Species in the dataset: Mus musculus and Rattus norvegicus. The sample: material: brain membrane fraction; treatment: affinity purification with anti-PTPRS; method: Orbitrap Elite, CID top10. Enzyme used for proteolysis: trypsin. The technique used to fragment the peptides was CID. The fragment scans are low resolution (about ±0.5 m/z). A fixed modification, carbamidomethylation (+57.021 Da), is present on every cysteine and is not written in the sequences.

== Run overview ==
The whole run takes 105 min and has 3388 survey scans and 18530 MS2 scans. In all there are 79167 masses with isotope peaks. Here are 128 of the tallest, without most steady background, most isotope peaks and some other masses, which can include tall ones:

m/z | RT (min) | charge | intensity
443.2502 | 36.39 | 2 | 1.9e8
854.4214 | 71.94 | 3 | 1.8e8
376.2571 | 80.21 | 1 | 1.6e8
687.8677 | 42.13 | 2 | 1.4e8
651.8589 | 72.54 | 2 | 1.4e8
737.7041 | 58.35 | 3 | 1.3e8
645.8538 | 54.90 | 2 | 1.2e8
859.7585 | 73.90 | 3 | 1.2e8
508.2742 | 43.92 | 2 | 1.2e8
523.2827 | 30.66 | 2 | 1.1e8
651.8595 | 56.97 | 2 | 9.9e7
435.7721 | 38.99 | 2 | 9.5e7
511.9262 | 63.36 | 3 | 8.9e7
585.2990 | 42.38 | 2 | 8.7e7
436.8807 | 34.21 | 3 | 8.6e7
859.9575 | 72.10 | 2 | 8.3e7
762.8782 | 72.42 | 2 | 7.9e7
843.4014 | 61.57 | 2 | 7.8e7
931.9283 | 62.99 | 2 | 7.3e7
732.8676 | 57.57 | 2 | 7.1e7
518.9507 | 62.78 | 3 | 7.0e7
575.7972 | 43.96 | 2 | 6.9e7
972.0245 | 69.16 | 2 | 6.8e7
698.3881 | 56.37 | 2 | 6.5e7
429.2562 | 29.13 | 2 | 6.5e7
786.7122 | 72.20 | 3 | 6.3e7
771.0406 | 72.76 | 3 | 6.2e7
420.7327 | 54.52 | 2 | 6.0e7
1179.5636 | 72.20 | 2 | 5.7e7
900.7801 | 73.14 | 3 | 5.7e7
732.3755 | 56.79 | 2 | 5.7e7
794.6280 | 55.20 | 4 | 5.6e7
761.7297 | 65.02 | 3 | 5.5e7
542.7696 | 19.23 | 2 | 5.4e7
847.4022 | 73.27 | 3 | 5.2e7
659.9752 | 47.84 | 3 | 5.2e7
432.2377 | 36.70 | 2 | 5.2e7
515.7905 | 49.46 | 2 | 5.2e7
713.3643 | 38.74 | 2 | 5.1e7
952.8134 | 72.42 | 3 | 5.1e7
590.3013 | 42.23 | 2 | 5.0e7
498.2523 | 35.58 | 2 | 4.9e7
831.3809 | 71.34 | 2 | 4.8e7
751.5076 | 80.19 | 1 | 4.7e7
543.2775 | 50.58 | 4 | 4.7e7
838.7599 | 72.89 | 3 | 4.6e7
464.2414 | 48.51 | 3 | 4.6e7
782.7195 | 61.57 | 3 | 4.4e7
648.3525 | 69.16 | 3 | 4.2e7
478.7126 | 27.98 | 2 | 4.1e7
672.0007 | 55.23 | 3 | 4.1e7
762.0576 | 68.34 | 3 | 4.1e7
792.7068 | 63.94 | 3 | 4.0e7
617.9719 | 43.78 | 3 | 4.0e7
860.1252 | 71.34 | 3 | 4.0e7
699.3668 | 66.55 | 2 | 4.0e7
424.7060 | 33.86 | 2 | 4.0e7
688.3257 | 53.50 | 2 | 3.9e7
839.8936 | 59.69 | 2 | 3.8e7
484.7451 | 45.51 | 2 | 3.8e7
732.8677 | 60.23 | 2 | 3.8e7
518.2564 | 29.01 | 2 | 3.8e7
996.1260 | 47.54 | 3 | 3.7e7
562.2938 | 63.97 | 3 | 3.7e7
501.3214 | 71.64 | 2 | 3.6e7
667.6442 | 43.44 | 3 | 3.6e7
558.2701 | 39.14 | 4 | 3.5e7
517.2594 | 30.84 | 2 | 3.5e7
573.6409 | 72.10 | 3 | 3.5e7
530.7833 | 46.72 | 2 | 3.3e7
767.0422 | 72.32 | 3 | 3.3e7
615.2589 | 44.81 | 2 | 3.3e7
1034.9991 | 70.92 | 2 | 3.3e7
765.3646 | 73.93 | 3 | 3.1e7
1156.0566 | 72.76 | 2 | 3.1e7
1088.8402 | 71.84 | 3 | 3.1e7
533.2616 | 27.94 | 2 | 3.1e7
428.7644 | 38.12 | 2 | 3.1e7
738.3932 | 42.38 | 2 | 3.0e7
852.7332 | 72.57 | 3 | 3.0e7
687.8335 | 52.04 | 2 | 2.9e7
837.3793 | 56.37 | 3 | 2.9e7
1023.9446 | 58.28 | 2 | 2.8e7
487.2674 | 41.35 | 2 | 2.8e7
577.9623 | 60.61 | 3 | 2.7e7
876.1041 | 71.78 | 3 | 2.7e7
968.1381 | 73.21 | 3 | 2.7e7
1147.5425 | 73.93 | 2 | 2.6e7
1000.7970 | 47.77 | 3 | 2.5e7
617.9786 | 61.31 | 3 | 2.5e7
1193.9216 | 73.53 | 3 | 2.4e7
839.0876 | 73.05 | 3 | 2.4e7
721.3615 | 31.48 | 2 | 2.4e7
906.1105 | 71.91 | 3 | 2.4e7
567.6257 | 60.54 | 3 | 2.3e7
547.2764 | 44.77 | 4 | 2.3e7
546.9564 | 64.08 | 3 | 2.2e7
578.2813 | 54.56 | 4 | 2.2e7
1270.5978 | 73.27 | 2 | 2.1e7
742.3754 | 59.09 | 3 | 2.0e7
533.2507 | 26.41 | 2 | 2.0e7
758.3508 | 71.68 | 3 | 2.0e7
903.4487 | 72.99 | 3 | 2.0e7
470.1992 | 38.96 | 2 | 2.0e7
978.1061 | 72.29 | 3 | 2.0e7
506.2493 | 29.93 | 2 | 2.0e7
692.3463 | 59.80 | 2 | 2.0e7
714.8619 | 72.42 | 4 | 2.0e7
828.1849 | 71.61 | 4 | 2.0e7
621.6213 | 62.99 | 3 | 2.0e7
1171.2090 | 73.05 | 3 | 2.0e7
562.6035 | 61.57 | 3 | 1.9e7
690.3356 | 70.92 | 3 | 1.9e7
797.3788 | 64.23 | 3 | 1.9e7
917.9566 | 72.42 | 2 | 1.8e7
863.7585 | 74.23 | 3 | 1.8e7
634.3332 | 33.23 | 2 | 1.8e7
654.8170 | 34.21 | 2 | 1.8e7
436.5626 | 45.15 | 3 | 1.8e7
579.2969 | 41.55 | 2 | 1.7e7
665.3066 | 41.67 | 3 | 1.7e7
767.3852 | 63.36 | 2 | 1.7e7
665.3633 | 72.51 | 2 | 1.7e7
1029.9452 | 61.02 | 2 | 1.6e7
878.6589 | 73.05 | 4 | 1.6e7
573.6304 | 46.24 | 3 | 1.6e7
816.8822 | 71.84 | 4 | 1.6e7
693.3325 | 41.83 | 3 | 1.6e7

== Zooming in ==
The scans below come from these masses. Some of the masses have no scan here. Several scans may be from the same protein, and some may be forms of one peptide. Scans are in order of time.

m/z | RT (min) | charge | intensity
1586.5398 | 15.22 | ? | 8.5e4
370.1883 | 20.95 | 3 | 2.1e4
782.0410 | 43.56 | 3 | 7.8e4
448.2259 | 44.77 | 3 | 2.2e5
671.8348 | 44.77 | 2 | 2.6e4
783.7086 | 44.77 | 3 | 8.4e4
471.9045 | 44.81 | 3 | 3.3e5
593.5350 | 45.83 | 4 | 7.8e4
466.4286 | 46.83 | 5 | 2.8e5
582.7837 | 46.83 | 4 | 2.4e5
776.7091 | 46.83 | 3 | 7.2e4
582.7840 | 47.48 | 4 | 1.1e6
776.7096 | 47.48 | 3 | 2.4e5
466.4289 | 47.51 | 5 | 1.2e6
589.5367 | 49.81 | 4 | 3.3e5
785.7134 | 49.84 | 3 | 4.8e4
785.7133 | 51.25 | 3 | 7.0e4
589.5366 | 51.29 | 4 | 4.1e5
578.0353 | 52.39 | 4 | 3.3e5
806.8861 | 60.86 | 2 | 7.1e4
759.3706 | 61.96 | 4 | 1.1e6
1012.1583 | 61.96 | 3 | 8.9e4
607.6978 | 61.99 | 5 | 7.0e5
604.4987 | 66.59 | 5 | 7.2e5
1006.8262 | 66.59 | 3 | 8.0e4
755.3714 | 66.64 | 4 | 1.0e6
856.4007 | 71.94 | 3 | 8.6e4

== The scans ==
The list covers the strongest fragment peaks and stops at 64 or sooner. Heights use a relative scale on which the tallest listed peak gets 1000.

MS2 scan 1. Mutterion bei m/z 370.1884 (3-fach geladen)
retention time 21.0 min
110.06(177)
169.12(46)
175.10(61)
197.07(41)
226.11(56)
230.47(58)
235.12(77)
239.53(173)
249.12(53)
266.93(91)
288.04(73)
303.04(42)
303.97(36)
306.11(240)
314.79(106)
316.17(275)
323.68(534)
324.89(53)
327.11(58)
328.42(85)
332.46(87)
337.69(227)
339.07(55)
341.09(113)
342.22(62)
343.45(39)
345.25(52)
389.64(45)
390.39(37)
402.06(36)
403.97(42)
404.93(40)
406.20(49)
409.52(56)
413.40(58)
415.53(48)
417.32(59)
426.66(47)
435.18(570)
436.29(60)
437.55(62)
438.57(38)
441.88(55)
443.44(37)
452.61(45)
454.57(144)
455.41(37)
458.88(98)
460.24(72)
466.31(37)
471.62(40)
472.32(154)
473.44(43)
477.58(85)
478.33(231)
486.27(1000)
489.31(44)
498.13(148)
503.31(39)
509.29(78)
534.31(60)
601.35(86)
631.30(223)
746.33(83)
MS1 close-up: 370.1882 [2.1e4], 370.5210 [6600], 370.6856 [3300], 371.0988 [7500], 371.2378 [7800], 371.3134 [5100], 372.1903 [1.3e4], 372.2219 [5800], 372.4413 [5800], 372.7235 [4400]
Marked peaks:
| m/z | ion |
|---|---|
| 175.10 | y(1) +R |
| 306.11 | y(2) +M |
| 435.18 | y(3) +E |
| 534.31 | y(4) +V |
| 631.30 | y(5) +P |
| 316.17 | y(5)^2+ |
| 746.33 | y(6) +D |
| 486.27 | y(8)^2+ +PK |
| 235.12 | b(2) +HP |
| 478.33 | b(4) +KD |
| 239.53 | b(4)^2+ |
| 337.69 | b(6)^2+ +PV |
| 460.24 | b(4)-H2O |
| 458.88 | b(8)-H2O^2+ |
| 110.06 | Imm-H |
| 436.29 | y(3) 13C |
Suggested sequence: HPKDPVEMR - confident, 99%
From: Receptor-type tyrosine-protein phosphatase S (Ptprs, B0V2N1, Mus musculus)

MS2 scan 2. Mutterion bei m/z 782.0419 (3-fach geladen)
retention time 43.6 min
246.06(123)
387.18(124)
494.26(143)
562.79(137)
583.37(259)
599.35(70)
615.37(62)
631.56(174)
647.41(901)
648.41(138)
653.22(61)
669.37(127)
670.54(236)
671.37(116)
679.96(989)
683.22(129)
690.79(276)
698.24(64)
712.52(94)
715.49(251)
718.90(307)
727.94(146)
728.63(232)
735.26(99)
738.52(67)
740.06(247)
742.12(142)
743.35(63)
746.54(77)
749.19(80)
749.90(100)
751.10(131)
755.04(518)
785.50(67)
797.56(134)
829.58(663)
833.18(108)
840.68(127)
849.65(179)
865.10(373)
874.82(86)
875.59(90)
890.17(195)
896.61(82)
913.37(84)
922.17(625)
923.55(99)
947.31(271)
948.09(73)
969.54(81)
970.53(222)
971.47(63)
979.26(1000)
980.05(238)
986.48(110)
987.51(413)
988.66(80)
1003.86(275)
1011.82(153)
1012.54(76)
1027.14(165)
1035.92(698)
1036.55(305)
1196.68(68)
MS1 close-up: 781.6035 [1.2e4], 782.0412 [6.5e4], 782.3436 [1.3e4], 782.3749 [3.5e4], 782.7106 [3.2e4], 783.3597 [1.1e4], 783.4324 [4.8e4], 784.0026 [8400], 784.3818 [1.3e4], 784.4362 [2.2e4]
Marked peaks:
| m/z | ion |
|---|---|
| 647.41 | y(5) |
| 987.51 | y(8) +PKD |
| 562.79 | y(9)^2+ +H |
| 631.56 | y(10)^2+ +H |
| 679.96 | y(11)^2+ +P |
| 715.49 | y(12)^2+ +A |
| 829.58 | y(14)^2+ +DL |
| 865.10 | y(15)^2+ +A |
| 922.17 | y(16)^2+ +N(+0.98) |
| 615.37 | y(16)^3+ |
| 979.26 | y(17)^2+ +N |
| 1035.92 | y(18)^2+ +L |
| 387.18 | b(3) +CLL |
| 986.48 | b(9) |
| 727.94 | b(13)^2+ |
| 849.65 | b(15)^2+ +KD |
| 1027.14 | y(18)-H2O^2+ |
| 785.50 | b(7)-NH3 |
| 718.90 | b(13)-H2O^2+ |
| 246.06 | a(2) |
| 969.54 | y(8)-H2O or b(9)-NH3 |
| 970.53 | y(8)-NH3 or y(17)-H2O^2+ |
| 648.41 | y(5) 13C |
| 988.66 | y(8) 13C |
Suggested sequence: CLLNN(+0.98)ADLAPHHPKDPVEM(+15.99)R - tentative, 55%; alternatively CLLN(+0.98)NADLAPHHPKDPVEM(+15.99)R - tentative, 40%
Too few site-determining ions to place the modification firmly.
From: Receptor-type tyrosine-protein phosphatase S (Ptprs, B0V2N1, Mus musculus)

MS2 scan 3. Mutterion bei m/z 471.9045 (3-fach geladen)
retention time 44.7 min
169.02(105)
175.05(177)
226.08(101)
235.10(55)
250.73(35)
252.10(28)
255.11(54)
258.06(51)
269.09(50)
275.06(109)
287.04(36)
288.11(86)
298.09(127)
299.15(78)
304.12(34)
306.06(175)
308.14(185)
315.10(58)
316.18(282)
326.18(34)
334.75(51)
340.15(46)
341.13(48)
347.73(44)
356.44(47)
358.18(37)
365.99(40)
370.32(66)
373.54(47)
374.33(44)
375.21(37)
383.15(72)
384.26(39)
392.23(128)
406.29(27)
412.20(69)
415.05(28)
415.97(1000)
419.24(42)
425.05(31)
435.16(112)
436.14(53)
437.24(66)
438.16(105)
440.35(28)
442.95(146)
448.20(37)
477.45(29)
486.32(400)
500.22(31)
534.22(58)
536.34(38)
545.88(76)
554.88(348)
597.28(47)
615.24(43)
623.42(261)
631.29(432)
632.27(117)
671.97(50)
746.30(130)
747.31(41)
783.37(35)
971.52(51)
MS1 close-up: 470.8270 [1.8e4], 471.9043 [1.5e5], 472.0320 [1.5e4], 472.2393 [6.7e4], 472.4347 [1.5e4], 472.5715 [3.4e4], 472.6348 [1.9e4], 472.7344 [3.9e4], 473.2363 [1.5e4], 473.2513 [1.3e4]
Compared with scan 1, this peptide measures about 305.15 Da heavier. The peaks in common include that scan's y(1), y(3), y(4), y(5), y(5)^2+, y(6) and y(8)^2+. Shifted by that mass, divided by the ion's charge: scan 1's b(4) to 783.37 (b(7) here), b(4)^2+ to 392.23 (b(7)^2+ here).
Marked peaks:
| m/z | ion |
|---|---|
| 175.05 | y(1) +R |
| 435.16 | y(3) +EM |
| 534.22 | y(4) +V |
| 631.29 | y(5) +P |
| 316.18 | y(5)^2+ |
| 746.30 | y(6) +D |
| 438.16 | y(7)^2+ +K |
| 971.52 | y(8) +P |
| 486.32 | y(8)^2+ |
| 623.42 | y(10)^2+ +HH |
| 415.97 | y(10)^3+ |
| 671.97 | y(11)^2+ +P |
| 169.02 | b(2) +AP |
| 334.75 | b(6)^2+ |
| 783.37 | b(7) +D |
| 392.23 | b(7)^2+ |
| 288.11 | b(3)-H2O or y(2)-H2O |
| 306.06 | y(2) or b(3) |
| 554.88 | y(9)^2+ or b(10)^2+ |
| 632.27 | y(5) 13C |
| 747.31 | y(6) 13C |
Suggested sequence: APHHPKDPVEMR - confident, 99%
From: Receptor-type tyrosine-protein phosphatase S (Ptprs, B0V2N1, Mus musculus)

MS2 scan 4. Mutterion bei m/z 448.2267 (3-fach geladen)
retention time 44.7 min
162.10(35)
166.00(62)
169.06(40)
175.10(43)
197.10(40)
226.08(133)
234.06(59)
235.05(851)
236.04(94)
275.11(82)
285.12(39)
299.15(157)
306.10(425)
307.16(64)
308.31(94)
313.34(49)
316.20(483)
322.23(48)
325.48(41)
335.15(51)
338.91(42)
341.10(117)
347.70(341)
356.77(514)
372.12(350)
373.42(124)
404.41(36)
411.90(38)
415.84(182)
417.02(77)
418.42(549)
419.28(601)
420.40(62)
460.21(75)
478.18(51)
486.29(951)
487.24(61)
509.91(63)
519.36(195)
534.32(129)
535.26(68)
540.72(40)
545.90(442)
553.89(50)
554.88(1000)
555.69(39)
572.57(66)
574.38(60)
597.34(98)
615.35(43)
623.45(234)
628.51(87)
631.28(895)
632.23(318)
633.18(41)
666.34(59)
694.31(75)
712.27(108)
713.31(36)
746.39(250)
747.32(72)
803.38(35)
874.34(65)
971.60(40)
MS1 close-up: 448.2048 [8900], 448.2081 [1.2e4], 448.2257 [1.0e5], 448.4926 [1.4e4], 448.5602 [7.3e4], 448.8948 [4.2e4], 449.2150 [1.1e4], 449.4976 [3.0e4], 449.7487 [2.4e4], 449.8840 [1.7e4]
Compared with scan 3, this peptide measures about 71.03 Da lighter. Recurring here: scan 3's y(1), y(4), y(5), y(5)^2+, y(6), y(8)^2+, y(10)^2+ and y(10)^3+. Moved by the same mass, divided by the ion's charge: scan 3's b(6)^2+ to 299.15 (b(5)^2+ here), b(7) to 712.27 (b(6) here), b(7)^2+ to 356.77 (b(6)^2+ here).
Marked peaks:
| m/z | ion |
|---|---|
| 175.10 | y(1) +R |
| 306.10 | y(2) +M |
| 534.32 | y(4) +VE |
| 631.28 | y(5) +P |
| 316.20 | y(5)^2+ |
| 746.39 | y(6) +D |
| 373.42 | y(6)^2+ |
| 874.34 | y(7) +K |
| 486.29 | y(8)^2+ +P |
| 554.88 | y(9)^2+ +H |
| 623.45 | y(10)^2+ +H |
| 415.84 | y(10)^3+ |
| 235.05 | b(2) +PH |
| 372.12 | b(3) +H |
| 597.34 | b(5) +PK |
| 299.15 | b(5)^2+ |
| 712.27 | b(6) +D |
| 356.77 | b(6)^2+ |
| 519.36 | b(9)^2+ +PVE |
| 226.08 | b(4)-H2O^2+ |
| 694.31 | b(6)-H2O |
| 347.70 | b(6)-H2O^2+ |
| 632.23 | y(5) 13C |
| 713.31 | b(6) 13C |
| 747.32 | y(6) 13C |
Suggested sequence: PHHPKDPVEMR - confident, 99%
From: Receptor-type tyrosine-protein phosphatase S (Ptprs, B0V2N1, Mus musculus)

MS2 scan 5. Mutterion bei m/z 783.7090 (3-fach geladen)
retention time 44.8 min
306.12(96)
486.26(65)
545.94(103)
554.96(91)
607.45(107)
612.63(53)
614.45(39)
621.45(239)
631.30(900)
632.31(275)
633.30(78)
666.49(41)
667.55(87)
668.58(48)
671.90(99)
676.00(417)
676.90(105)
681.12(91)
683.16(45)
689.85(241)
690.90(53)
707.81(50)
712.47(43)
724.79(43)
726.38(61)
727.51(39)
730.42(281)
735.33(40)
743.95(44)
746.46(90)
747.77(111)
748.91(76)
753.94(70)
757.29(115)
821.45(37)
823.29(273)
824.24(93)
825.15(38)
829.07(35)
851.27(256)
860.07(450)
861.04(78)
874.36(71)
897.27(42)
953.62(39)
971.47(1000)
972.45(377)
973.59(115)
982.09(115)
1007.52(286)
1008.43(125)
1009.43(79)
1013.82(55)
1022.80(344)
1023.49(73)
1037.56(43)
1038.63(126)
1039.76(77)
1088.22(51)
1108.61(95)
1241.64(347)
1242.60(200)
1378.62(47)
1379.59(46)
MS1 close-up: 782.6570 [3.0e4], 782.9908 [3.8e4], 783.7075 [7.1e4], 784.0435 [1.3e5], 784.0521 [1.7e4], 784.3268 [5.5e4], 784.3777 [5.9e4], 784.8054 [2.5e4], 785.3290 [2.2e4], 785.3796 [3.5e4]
Compared with scan 3, the neutral mass is about 935.41 Da heavier. Recurring here: scan 3's y(5), y(6), y(8), y(8)^2+ and y(11)^2+. Moved by the same mass, divided by the ion's charge: that scan's b(7)^2+ to 860.07 (b(15)^2+ here).
Marked peaks:
| m/z | ion |
|---|---|
| 306.12 | y(2) +MR |
| 631.30 | y(5) +PVE |
| 746.46 | y(6) +D |
| 874.36 | y(7) +K |
| 971.47 | y(8) +P |
| 486.26 | y(8)^2+ |
| 1108.61 | y(9) +H |
| 554.96 | y(9)^2+ |
| 671.90 | y(11)^2+ +PH |
| 707.81 | y(12)^2+ +A |
| 982.09 | y(17)^2+ |
| 1038.63 | y(18)^2+ +L |
| 823.29 | b(7) |
| 1007.52 | b(9) +LA |
| 1241.64 | b(11) +PH |
| 621.45 | b(11)^2+ |
| 1378.62 | b(12) +H |
| 689.85 | b(12)^2+ |
| 860.07 | b(15)^2+ +PKD |
| 1022.80 | b(18)^2+ +PVE |
| 1088.22 | b(19)^2+ +M |
| 632.31 | y(5) 13C |
| 824.24 | b(7) 13C |
| 972.45 | y(8) 13C |
| 1008.43 | b(9) 13C |
| 1242.60 | b(11) 13C |
| 1379.59 | b(12) 13C |
Suggested sequence: CLLNNADLAPHHPKDPVEMR, carrying a sodium ion in place of a proton (+21.982 Da) at an undetermined site - fairly confident, 90%
From: Receptor-type tyrosine-protein phosphatase S (Ptprs, B0V2N1, Mus musculus)

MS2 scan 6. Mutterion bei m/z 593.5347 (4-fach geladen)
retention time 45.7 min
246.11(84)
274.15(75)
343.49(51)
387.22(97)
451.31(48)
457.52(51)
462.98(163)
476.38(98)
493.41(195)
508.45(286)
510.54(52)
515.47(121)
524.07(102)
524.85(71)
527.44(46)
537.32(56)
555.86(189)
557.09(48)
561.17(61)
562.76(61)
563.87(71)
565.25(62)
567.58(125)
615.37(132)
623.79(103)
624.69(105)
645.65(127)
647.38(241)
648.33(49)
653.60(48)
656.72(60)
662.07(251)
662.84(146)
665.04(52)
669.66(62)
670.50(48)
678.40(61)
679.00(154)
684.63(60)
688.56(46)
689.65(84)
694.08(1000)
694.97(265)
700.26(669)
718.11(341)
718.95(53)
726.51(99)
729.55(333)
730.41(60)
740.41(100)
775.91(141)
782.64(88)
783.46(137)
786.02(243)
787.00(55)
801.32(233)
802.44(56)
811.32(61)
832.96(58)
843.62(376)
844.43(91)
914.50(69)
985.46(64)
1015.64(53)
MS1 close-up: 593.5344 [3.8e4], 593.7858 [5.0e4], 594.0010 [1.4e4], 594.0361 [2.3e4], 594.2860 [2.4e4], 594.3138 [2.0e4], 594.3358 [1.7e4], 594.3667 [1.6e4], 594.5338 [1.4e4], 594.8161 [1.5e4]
Marked peaks:
| m/z | ion |
|---|---|
| 451.31 | y(3) +EM(+15.99)R |
| 647.38 | y(5) +PV |
| 1015.64 | y(8) +PK(+27.99)D |
| 508.45 | y(8)^2+ |
| 645.65 | y(10)^2+ +HH |
| 694.08 | y(11)^2+ +P |
| 729.55 | y(12)^2+ +A |
| 786.02 | y(13)^2+ +L |
| 843.62 | y(14)^2+ +D |
| 624.69 | y(16)^3+ +NA |
| 700.26 | y(18)^3+ +LN |
| 274.15 | b(2) +CL |
| 387.22 | b(3) +L |
| 615.37 | b(5) +NN |
| 801.32 | b(7) +AD |
| 914.50 | b(8) +L |
| 985.46 | b(9) +A |
| 679.00 | b(12)^2+ +PHH |
| 783.46 | b(7)-H2O |
| 246.11 | a(2) |
| 648.33 | y(5) 13C |
| 802.44 | b(7) 13C |
Suggested sequence: CLLNNADLAPHHPK(+27.99)DPVEM(+15.99)R - fairly confident, 85%; alternatively something else - doubtful, 15%
From: Receptor-type tyrosine-protein phosphatase S (Ptprs, B0V2N1, Mus musculus)

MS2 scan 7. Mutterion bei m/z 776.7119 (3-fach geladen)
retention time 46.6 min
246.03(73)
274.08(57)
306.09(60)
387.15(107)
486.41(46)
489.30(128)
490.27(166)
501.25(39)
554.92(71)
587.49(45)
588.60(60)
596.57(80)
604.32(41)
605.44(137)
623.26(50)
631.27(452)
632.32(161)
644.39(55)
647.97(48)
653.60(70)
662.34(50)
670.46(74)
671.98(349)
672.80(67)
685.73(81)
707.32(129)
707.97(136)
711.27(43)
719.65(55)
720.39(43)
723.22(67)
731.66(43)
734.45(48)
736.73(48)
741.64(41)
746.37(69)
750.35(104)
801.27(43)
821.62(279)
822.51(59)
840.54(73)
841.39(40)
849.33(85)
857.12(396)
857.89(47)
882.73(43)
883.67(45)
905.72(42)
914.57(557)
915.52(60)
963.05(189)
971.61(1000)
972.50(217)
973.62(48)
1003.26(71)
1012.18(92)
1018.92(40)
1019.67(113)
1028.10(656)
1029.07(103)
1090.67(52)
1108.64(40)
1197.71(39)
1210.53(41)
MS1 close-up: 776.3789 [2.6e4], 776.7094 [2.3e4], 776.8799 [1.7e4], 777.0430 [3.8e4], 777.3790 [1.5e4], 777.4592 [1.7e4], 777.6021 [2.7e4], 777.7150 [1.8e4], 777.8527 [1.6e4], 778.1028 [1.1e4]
Against scan 5, this peptide measures about 20.99 Da lighter. Shared peaks include scan 5's y(2), y(5), y(6), y(9), y(11)^2+ and y(12)^2+. Moved by the same mass, divided by the ion's charge: that scan's b(15)^2+ to 849.33, b(18)^2+ to 1012.18, y(18)^2+ to 1028.10.
Marked peaks:
| m/z | ion |
|---|---|
| 306.09 | y(2) +MR |
| 631.27 | y(5) +PVE |
| 746.37 | y(6) +D |
| 1108.64 | y(9) +HPK |
| 623.26 | y(10)^2+ +H |
| 671.98 | y(11)^2+ +P |
| 707.32 | y(12)^2+ +A |
| 821.62 | y(14)^2+ +DL |
| 857.12 | y(15)^2+ +A |
| 914.57 | y(16)^2+ +N(+0.98) |
| 1028.10 | y(18)^2+ +LN |
| 685.73 | y(18)^3+ |
| 274.08 | b(2) +CL |
| 387.15 | b(3) +L |
| 501.25 | b(4) +N |
| 849.33 | b(15)^2+ |
| 1012.18 | b(18)^2+ +PVE |
| 246.03 | a(2) |
| 971.61 | y(8) or y(17)^2+ |
| 632.32 | y(5) 13C |
Suggested sequence: CLLNN(+0.98)ADLAPHHPKDPVEMR - fairly confident, 90%
From: Receptor-type tyrosine-protein phosphatase S (Ptprs, B0V2N1, Mus musculus)

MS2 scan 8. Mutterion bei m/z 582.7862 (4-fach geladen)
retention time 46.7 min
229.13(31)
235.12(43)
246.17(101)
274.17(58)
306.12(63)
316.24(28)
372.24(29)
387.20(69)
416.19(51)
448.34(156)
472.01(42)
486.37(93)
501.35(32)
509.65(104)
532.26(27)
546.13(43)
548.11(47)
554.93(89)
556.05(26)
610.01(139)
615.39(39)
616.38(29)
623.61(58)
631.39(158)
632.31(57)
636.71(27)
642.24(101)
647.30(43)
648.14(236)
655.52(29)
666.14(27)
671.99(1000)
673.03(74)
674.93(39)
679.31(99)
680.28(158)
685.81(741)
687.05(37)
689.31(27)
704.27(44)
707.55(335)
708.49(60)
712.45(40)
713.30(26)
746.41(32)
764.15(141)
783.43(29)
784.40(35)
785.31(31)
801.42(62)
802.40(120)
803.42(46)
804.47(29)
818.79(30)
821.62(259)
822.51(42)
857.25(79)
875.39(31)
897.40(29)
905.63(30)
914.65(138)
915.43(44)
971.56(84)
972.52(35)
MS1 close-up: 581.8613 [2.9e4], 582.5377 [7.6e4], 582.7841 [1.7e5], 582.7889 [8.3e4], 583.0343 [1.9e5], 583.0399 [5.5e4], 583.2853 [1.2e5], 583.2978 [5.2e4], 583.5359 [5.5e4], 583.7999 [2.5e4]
The same neutral mass as scan 7, at another charge and at about the same time. Recurring here: that scan's y(2), y(5), y(6), y(11)^2+, y(12)^2+, y(14)^2+, y(16)^2+ and y(18)^3+.
Marked peaks:
| m/z | ion |
|---|---|
| 306.12 | y(2) +MR |
| 631.39 | y(5) +PVE |
| 746.41 | y(6) +D |
| 971.56 | y(8) +PK |
| 486.37 | y(8)^2+ |
| 554.93 | y(9)^2+ +H |
| 671.99 | y(11)^2+ +PH |
| 448.34 | y(11)^3+ |
| 707.55 | y(12)^2+ +A |
| 764.15 | y(13)^2+ +L |
| 509.65 | y(13)^3+ |
| 821.62 | y(14)^2+ +D |
| 914.65 | y(16)^2+ +N(+0.98)A |
| 610.01 | y(16)^3+ |
| 648.14 | y(17)^3+ +N |
| 685.81 | y(18)^3+ +L |
| 274.17 | b(2) +CL |
| 387.20 | b(3) +L |
| 501.35 | b(4) +N |
| 802.40 | b(7) +N(+0.98)AD |
| 679.31 | b(12)^2+ |
| 784.40 | b(7)-H2O |
| 246.17 | a(2) |
| 632.31 | y(5) 13C |
| 803.42 | b(7) 13C |
| 972.52 | y(8) 13C |
Suggested sequence: CLLNN(+0.98)ADLAPHHPKDPVEMR - fairly confident, 85%; alternatively CLLN(+0.98)NADLAPHHPKDPVEMR - doubtful, 5%
Too few site-determining ions to place the modification firmly.
From: Receptor-type tyrosine-protein phosphatase S (Ptprs, B0V2N1, Mus musculus)

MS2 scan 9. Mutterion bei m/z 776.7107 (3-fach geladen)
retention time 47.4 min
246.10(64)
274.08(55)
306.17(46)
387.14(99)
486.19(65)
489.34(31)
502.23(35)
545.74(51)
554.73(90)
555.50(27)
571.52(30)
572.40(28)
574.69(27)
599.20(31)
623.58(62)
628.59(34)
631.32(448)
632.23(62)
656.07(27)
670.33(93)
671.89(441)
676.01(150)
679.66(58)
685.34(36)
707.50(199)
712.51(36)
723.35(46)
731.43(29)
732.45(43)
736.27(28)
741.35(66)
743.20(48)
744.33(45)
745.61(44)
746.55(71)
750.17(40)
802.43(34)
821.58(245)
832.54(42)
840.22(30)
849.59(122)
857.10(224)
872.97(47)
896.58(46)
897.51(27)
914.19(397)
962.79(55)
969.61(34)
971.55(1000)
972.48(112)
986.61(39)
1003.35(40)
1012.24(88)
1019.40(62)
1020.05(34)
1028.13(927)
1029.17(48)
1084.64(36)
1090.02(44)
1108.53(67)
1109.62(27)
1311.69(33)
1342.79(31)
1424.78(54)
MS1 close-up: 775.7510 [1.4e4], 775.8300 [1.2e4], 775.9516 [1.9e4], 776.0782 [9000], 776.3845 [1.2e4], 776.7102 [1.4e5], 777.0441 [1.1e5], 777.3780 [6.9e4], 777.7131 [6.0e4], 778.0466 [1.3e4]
Same precursor as scan 7. A modification may sit on another residue here, which would move the fragments between the two sites. Recurring here: scan 7's y(9), y(10)^2+, y(11)^2+, y(12)^2+, y(14)^2+, y(15)^2+, y(16)^2+ and y(18)^2+.
Marked peaks:
| m/z | ion |
|---|---|
| 306.17 | y(2) +MR |
| 631.32 | y(5) +PVE |
| 746.55 | y(6) +D |
| 1108.53 | y(9) +HPK |
| 554.73 | y(9)^2+ |
| 623.58 | y(10)^2+ +H |
| 1342.79 | y(11) +P |
| 671.89 | y(11)^2+ |
| 707.50 | y(12)^2+ +A |
| 821.58 | y(14)^2+ +DL |
| 857.10 | y(15)^2+ +A |
| 914.19 | y(16)^2+ +N |
| 1028.13 | y(18)^2+ +LN(+0.98) |
| 1084.64 | y(19)^2+ +L |
| 274.08 | b(2) +CL |
| 387.14 | b(3) +L |
| 502.23 | b(4) +N(+0.98) |
| 802.43 | b(7) +NAD |
| 986.61 | b(9) +LA |
| 849.59 | b(15)^2+ |
| 1012.24 | b(18)^2+ +PVE |
| 246.10 | a(2) |
| 670.33 | b(6)-NH3 or b(12)-H2O^2+ |
| 971.55 | y(8) or y(17)^2+ |
| 632.23 | y(5) 13C |
| 1109.62 | y(9) 13C |
Suggested sequence: CLLN(+0.98)NADLAPHHPKDPVEMR - fairly confident, 90%; alternatively CLLNN(+0.98)ADLAPHHPKDPVEMR - doubtful, 10%
Too few site-determining ions to place the modification firmly.
From: Receptor-type tyrosine-protein phosphatase S (Ptprs, B0V2N1, Mus musculus)

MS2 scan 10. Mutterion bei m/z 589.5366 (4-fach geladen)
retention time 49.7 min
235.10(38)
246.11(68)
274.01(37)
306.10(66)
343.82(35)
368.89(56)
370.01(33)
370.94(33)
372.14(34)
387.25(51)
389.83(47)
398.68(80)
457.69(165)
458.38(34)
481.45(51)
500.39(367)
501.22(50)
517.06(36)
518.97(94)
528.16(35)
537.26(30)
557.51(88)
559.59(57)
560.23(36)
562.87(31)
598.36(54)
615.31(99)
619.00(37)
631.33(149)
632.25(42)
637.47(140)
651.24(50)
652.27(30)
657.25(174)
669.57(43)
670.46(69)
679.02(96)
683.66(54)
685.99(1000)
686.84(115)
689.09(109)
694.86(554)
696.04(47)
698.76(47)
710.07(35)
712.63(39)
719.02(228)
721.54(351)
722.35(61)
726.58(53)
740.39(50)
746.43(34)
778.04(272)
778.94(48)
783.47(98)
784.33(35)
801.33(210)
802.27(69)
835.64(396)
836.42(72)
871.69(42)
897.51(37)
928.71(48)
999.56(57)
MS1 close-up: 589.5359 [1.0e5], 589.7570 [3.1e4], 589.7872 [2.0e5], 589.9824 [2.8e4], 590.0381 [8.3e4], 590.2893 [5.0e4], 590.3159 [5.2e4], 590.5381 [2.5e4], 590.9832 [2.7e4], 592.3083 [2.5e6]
Compared with scan 6, the neutral mass is about 15.99 Da lighter. Shared peaks include scan 6's b(2), b(3), b(5), b(7) and b(12)^2+. Moved by the same mass, divided by the ion's charge: that scan's y(5) to 631.33, y(8) to 999.56, y(8)^2+ to 500.39, y(10)^2+ to 637.47, y(11)^2+ to 685.99.
Marked peaks:
| m/z | ion |
|---|---|
| 306.10 | y(2) +MR |
| 631.33 | y(5) +PVE |
| 746.43 | y(6) +D |
| 999.56 | y(8) +PK(+27.99) |
| 500.39 | y(8)^2+ |
| 637.47 | y(10)^2+ +HH |
| 685.99 | y(11)^2+ +P |
| 721.54 | y(12)^2+ +A |
| 778.04 | y(13)^2+ +L |
| 518.97 | y(13)^3+ |
| 835.64 | y(14)^2+ +D |
| 557.51 | y(14)^3+ |
| 657.25 | y(17)^3+ +NNA |
| 694.86 | y(18)^3+ +L |
| 274.01 | b(2) +CL |
| 387.25 | b(3) +L |
| 615.31 | b(5) +NN |
| 801.33 | b(7) +AD |
| 679.02 | b(12)^2+ |
| 246.11 | a(2) |
| 457.69 | y(11)^3+ or b(8)^2+ |
| 632.25 | y(5) 13C |
| 802.27 | b(7) 13C |
Suggested sequence: CLLNNADLAPHHPK(+27.99)DPVEMR - fairly confident, 85%; alternatively something else - doubtful, 15%
From: Receptor-type tyrosine-protein phosphatase S (Ptprs, B0V2N1, Mus musculus)

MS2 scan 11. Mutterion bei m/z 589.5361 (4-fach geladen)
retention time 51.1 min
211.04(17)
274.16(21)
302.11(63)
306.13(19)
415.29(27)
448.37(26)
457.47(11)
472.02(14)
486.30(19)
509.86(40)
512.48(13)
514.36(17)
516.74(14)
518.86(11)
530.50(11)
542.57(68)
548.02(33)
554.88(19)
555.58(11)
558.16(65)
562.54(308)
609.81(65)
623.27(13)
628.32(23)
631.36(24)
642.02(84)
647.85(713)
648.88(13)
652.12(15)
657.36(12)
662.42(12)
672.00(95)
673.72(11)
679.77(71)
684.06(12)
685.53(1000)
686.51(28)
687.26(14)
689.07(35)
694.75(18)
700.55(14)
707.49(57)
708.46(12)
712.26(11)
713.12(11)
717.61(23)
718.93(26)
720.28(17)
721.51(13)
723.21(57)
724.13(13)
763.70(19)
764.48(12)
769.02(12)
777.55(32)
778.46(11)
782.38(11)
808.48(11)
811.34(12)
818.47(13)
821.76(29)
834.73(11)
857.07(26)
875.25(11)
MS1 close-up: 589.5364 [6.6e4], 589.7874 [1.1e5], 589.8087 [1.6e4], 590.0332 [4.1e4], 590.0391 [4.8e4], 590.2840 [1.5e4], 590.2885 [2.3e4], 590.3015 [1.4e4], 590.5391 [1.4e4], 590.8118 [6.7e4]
Relative to scan 5, this peptide measures about 6.01 Da heavier. Shared peaks include scan 5's y(5), y(11)^2+ and y(12)^2+.
Marked peaks:
| m/z | ion |
|---|---|
| 631.36 | y(5) |
| 672.00 | y(11)^2+ |
| 707.49 | y(12)^2+ +A |
| 821.76 | y(14)^2+ +DL |
| 857.07 | y(15)^2+ +A |
| 647.85 | y(17)^3+ +NN |
| 685.53 | y(18)^3+ +L |
| 302.11 | b(2) +(+27.99)-CL |
| 415.29 | b(3) +L |
| 274.16 | a(2) |
| 642.02 | y(17)-H2O^3+ or y(17)-NH3^3+ |
Suggested sequence: (+27.99)-CLLNNADLAPHHPKDPVEMR - leaning, 80%; alternatively something else - doubtful, 20%
From: Receptor-type tyrosine-protein phosphatase S (Ptprs, B0V2N1, Mus musculus), if the peptide is right

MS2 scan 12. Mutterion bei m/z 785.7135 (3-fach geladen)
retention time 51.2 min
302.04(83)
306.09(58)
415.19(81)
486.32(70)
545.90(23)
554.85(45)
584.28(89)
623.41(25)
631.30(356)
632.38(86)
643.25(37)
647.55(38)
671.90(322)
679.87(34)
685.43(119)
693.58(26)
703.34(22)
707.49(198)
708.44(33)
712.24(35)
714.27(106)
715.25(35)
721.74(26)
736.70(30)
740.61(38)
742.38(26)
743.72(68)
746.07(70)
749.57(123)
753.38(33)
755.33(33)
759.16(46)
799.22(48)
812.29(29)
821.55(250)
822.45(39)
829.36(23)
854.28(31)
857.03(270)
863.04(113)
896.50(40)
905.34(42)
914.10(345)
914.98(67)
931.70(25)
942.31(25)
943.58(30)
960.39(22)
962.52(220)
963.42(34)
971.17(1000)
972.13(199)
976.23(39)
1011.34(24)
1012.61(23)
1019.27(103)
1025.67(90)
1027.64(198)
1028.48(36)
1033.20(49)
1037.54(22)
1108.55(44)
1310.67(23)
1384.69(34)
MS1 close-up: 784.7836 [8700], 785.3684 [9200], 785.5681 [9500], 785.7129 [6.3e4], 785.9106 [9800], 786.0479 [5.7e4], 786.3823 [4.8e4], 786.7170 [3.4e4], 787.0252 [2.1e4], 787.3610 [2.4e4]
Compared with scan 5, the neutral mass is about 6.01 Da heavier. The peaks in common include that scan's y(2), y(5), y(8)^2+, y(9), y(9)^2+, y(11)^2+ and y(12)^2+. Shifted by that mass, divided by the ion's charge: scan 5's b(7) to 829.36, b(12) to 1384.69, b(15)^2+ to 863.04, b(18)^2+ to 1025.67.
Marked peaks:
| m/z | ion |
|---|---|
| 306.09 | y(2) +MR |
| 631.30 | y(5) +PVE |
| 486.32 | y(8)^2+ +PKD |
| 1108.55 | y(9) +H |
| 554.85 | y(9)^2+ |
| 623.41 | y(10)^2+ +H |
| 671.90 | y(11)^2+ +P |
| 707.49 | y(12)^2+ +A |
| 821.55 | y(14)^2+ +DL |
| 857.03 | y(15)^2+ +A |
| 914.10 | y(16)^2+ +N |
| 971.17 | y(17)^2+ +N |
| 1027.64 | y(18)^2+ +L |
| 685.43 | y(18)^3+ |
| 302.04 | b(2) +(+27.99)-CL |
| 415.19 | b(3) +L |
| 643.25 | b(5) +NN |
| 714.27 | b(6) +A |
| 829.36 | b(7) +D |
| 942.31 | b(8) +L |
| 1384.69 | b(12) |
| 863.04 | b(15)^2+ +PKD |
| 1025.67 | b(18)^2+ +PVE |
| 632.38 | y(5) 13C |
| 715.25 | b(6) 13C |
Suggested sequence: (+27.99)-CLLNNADLAPHHPKDPVEMR - fairly confident, 90%
From: Receptor-type tyrosine-protein phosphatase S (Ptprs, B0V2N1, Mus musculus)

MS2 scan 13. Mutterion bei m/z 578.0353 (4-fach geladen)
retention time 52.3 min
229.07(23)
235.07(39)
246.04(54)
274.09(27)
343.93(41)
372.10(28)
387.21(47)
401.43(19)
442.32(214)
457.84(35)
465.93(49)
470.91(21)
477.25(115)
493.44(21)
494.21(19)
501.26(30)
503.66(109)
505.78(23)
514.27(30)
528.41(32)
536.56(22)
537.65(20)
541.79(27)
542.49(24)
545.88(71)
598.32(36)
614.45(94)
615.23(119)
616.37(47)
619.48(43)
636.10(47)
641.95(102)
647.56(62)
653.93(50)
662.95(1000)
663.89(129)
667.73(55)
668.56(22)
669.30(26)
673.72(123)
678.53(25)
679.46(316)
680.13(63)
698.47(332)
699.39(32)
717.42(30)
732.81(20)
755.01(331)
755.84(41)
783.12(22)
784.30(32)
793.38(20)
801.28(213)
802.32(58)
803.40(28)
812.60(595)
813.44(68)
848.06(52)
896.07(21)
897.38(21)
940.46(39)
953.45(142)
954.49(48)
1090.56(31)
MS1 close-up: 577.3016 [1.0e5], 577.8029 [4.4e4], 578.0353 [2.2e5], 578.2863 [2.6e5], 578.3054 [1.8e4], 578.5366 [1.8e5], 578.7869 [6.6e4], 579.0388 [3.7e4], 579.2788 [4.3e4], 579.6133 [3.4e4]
Compared with scan 9, the neutral mass is about 19.00 Da lighter. The peaks in common include that scan's b(2) and b(3). Moved by the same mass, divided by the ion's charge: that scan's y(10)^2+ to 614.45, y(12)^2+ to 698.47, y(15)^2+ to 848.06.
Marked peaks:
| m/z | ion |
|---|---|
| 953.45 | y(8) |
| 477.25 | y(8)^2+ |
| 1090.56 | y(9) +H |
| 614.45 | y(10)^2+ +H |
| 662.95 | y(11)^2+ +P |
| 442.32 | y(11)^3+ |
| 698.47 | y(12)^2+ +A |
| 755.01 | y(13)^2+ +L |
| 503.66 | y(13)^3+ |
| 812.60 | y(14)^2+ +D |
| 848.06 | y(15)^2+ +A |
| 641.95 | y(17)^3+ +NN |
| 274.09 | b(2) +CL |
| 387.21 | b(3) +L |
| 501.26 | b(4) +N |
| 615.23 | b(5) +N |
| 801.28 | b(7) +AD |
| 669.30 | b(6)-NH3 |
| 784.30 | b(7)-NH3 |
| 897.38 | b(8)-NH3 |
| 246.04 | a(2) |
| 673.72 | y(18)-H2O^3+ or y(18)-NH3^3+ |
| 616.37 | b(5) 13C |
| 802.32 | b(7) 13C |
| 954.49 | y(8) 13C |
Suggested sequence: CLLNNADLAPHHPKD(-18.01)PVEMR - tentative, 60%; alternatively CLLNNADLAPHHPKDPVE(-18.01)MR - doubtful, 25%; alternatively something else - doubtful, 15%
Too few site-determining ions to place the modification firmly.
From: Receptor-type tyrosine-protein phosphatase S (Ptprs, B0V2N1, Mus musculus)

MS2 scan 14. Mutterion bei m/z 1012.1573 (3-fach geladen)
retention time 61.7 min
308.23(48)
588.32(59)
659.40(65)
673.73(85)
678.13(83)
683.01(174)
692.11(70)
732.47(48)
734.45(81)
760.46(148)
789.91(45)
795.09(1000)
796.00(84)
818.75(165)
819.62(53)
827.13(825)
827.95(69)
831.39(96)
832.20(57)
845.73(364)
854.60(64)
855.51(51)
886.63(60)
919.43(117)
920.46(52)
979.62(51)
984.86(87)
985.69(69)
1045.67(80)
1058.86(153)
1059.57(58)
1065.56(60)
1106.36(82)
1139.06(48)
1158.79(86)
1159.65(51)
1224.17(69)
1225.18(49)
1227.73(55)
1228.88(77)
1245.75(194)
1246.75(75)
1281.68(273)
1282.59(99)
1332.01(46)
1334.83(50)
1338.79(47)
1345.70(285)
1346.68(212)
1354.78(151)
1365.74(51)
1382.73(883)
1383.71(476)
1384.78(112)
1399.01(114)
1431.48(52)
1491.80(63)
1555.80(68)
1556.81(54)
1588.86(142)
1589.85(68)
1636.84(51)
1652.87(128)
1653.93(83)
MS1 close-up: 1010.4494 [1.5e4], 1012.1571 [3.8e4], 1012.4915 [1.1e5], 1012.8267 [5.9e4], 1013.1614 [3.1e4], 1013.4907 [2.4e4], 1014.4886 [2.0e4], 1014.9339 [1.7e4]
Marked peaks:
| m/z | ion |
|---|---|
| 588.32 | y(4) |
| 919.43 | y(7) +MAE |
| 1345.70 | y(11) |
| 1555.80 | y(13) +PI |
| 1652.87 | y(14) +P |
| 827.13 | y(14)^2+ |
| 659.40 | b(5) |
| 760.46 | b(6) +T |
| 1045.67 | b(9) +PGM |
| 1158.79 | b(10) +L |
| 1245.75 | b(11) +S |
| 1382.73 | b(12) +H |
| 692.11 | b(12)^2+ |
| 845.73 | b(15)^2+ +PPI |
| 1058.86 | b(19)^2+ |
| 1224.17 | b(22)^2+ +MAE |
| 1227.73 | b(11)-H2O |
| 1365.74 | b(12)-NH3 |
| 683.01 | b(12)-H2O^2+ |
| 1354.78 | a(12) |
| 920.46 | y(7) 13C |
| 1246.75 | b(11) 13C |
| 1346.68 | y(11) 13C |
| 1383.71 | b(12) 13C |
| 1556.81 | y(13) 13C |
| 1653.93 | y(14) 13C |
Suggested sequence: RINFQTPGMLSHPPIPITDMAEHM(+15.99)ER - fairly confident, 85%; alternatively something else - doubtful, 15%
From: Receptor-type tyrosine-protein phosphatase S (Ptprs, B0V2N1, Mus musculus)

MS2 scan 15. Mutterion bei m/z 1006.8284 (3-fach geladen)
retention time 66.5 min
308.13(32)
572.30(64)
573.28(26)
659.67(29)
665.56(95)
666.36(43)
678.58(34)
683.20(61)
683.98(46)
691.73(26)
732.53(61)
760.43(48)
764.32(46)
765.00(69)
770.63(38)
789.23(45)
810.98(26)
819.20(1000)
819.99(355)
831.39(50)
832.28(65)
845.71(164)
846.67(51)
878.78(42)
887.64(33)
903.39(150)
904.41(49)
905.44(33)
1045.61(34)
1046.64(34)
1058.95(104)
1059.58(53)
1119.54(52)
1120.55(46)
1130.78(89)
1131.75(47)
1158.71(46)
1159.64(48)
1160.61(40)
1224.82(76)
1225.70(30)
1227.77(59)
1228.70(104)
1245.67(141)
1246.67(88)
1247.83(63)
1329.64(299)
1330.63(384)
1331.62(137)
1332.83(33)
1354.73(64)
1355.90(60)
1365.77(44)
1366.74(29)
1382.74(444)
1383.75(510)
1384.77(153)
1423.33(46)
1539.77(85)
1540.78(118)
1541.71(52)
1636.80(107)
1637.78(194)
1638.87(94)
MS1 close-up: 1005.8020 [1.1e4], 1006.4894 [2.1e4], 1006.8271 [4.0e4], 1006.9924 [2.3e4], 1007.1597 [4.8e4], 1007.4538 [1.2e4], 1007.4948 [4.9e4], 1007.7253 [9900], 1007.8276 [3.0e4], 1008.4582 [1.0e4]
Relative to scan 14, this peptide measures about 15.99 Da lighter. Recurring here: that scan's b(6), b(9), b(10), b(11), b(12), b(15)^2+ and b(19)^2+. Moved by the same mass: scan 14's y(4) to 572.30, y(7) to 903.39, y(11) to 1329.64, y(13) to 1539.77, y(14) to 1636.80.
Marked peaks:
| m/z | ion |
|---|---|
| 572.30 | y(4) |
| 903.39 | y(7) +MAE |
| 1119.54 | y(9) +TD |
| 1329.64 | y(11) +PI |
| 665.56 | y(11)^2+ |
| 1539.77 | y(13) +PI |
| 770.63 | y(13)^2+ |
| 1636.80 | y(14) +P |
| 819.20 | y(14)^2+ |
| 887.64 | y(15)^2+ +H |
| 760.43 | b(6) |
| 1045.61 | b(9) +PGM |
| 1158.71 | b(10) +L |
| 1245.67 | b(11) +S |
| 1382.74 | b(12) +H |
| 845.71 | b(15)^2+ +PPI |
| 1058.95 | b(19)^2+ |
| 1159.64 | b(21)^2+ +MA |
| 1228.70 | b(11)-NH3 |
| 1365.77 | b(12)-NH3 |
| 1354.73 | a(12) |
| 573.28 | y(4) 13C |
| 904.41 | y(7) 13C |
| 1120.55 | y(9) 13C |
| 1246.67 | b(11) 13C |
| 1366.74 | b(12)-NH3 13C |
Suggested sequence: RINFQTPGMLSHPPIPITDMAEHMER - confident, 99%
From: Receptor-type tyrosine-protein phosphatase S (Ptprs, B0V2N1, Mus musculus)

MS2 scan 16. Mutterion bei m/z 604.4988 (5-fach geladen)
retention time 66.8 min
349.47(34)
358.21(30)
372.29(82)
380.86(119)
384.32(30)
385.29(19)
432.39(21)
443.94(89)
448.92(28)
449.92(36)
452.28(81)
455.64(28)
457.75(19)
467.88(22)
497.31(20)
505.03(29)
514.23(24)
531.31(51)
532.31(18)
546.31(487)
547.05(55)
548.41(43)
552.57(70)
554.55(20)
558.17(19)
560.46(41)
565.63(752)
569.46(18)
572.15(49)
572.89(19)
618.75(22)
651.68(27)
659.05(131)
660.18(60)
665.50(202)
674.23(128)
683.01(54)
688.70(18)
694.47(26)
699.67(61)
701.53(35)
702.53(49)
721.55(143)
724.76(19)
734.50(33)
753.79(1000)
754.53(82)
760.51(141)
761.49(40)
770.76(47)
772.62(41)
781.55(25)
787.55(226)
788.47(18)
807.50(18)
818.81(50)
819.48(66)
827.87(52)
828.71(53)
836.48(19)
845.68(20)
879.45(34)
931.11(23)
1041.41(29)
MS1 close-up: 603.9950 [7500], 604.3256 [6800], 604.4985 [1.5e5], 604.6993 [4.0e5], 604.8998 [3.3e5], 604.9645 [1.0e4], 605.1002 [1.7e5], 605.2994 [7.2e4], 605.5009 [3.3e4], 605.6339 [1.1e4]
Same neutral mass as scan 15, at another charge and at about the same time. Recurring here: that scan's b(6), y(4) and y(11)^2+.
Marked peaks:
| m/z | ion |
|---|---|
| 572.15 | y(4) |
| 452.28 | y(7)^2+ +MAE |
| 665.50 | y(11)^2+ |
| 546.31 | y(14)^3+ +PPI |
| 931.11 | y(16)^2+ +SH |
| 659.05 | y(17)^3+ +L |
| 721.55 | y(19)^3+ +GM |
| 753.79 | y(20)^3+ +P |
| 787.55 | y(21)^3+ +T |
| 384.32 | b(3) +RIN |
| 531.31 | b(4) +F |
| 760.51 | b(6) +QT |
| 380.86 | b(6)^2+ |
| 532.31 | b(4) 13C |
| 761.49 | b(6) 13C |
Suggested sequence: RINFQTPGMLSHPPIPITDMAEHMER - confident, 99%
From: Receptor-type tyrosine-protein phosphatase S (Ptprs, B0V2N1, Mus musculus)

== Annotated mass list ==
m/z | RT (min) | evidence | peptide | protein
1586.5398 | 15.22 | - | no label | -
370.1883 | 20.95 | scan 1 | HPKDPVEMR | Ptprs
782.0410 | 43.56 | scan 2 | CLLNN(+0.98)ADLAPHHPKDPVEM(+15.99)R (site uncertain) | Ptprs
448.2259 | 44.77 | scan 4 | PHHPKDPVEMR | Ptprs
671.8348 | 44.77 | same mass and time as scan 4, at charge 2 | PHHPKDPVEMR | Ptprs
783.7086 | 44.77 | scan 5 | CLLNNADLAPHHPKDPVEMR, carrying a sodium ion in place of a proton (+21.982 Da) at an undetermined site | Ptprs
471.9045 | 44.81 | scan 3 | APHHPKDPVEMR | Ptprs
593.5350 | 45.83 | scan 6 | CLLNNADLAPHHPK(+27.99)DPVEM(+15.99)R | Ptprs
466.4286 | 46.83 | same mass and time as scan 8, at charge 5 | CLLNN(+0.98)ADLAPHHPKDPVEMR (site uncertain) | Ptprs
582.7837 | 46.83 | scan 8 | CLLNN(+0.98)ADLAPHHPKDPVEMR (site uncertain) | Ptprs
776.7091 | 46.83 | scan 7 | CLLNN(+0.98)ADLAPHHPKDPVEMR | Ptprs
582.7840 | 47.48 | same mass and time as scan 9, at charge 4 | CLLN(+0.98)NADLAPHHPKDPVEMR (site uncertain) | Ptprs
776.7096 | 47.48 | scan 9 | CLLN(+0.98)NADLAPHHPKDPVEMR (site uncertain) | Ptprs
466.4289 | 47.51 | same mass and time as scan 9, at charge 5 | CLLN(+0.98)NADLAPHHPKDPVEMR (site uncertain) | Ptprs
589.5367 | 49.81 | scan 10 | CLLNNADLAPHHPK(+27.99)DPVEMR | Ptprs
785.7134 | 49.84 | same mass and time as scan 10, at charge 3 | CLLNNADLAPHHPK(+27.99)DPVEMR | Ptprs
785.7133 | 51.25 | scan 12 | (+27.99)-CLLNNADLAPHHPKDPVEMR | Ptprs
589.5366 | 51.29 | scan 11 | (+27.99)-CLLNNADLAPHHPKDPVEMR (uncertain) | Ptprs, if the peptide is right
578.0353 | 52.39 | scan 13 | CLLNNADLAPHHPKD(-18.01)PVEMR (site uncertain) | Ptprs
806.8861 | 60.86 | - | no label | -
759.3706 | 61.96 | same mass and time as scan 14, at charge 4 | RINFQTPGMLSHPPIPITDMAEHM(+15.99)ER | Ptprs
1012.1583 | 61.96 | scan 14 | RINFQTPGMLSHPPIPITDMAEHM(+15.99)ER | Ptprs
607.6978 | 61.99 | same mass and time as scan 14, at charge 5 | RINFQTPGMLSHPPIPITDMAEHM(+15.99)ER | Ptprs
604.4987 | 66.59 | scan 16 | RINFQTPGMLSHPPIPITDMAEHMER | Ptprs
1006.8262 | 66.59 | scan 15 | RINFQTPGMLSHPPIPITDMAEHMER | Ptprs
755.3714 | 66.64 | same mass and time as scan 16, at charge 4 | RINFQTPGMLSHPPIPITDMAEHMER | Ptprs
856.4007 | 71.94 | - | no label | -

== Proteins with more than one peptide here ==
- Scans 1, 2, 3, 4, 5, 6, 7, 8, 9, 10, 12, 13, 14, 15 and 16: 5 peptides of Receptor-type tyrosine-protein phosphatase S (Ptprs, B0V2N1, Mus musculus). These scans cover residues 1298-1343 of its 1907 residues. Scan 11 may belong here too.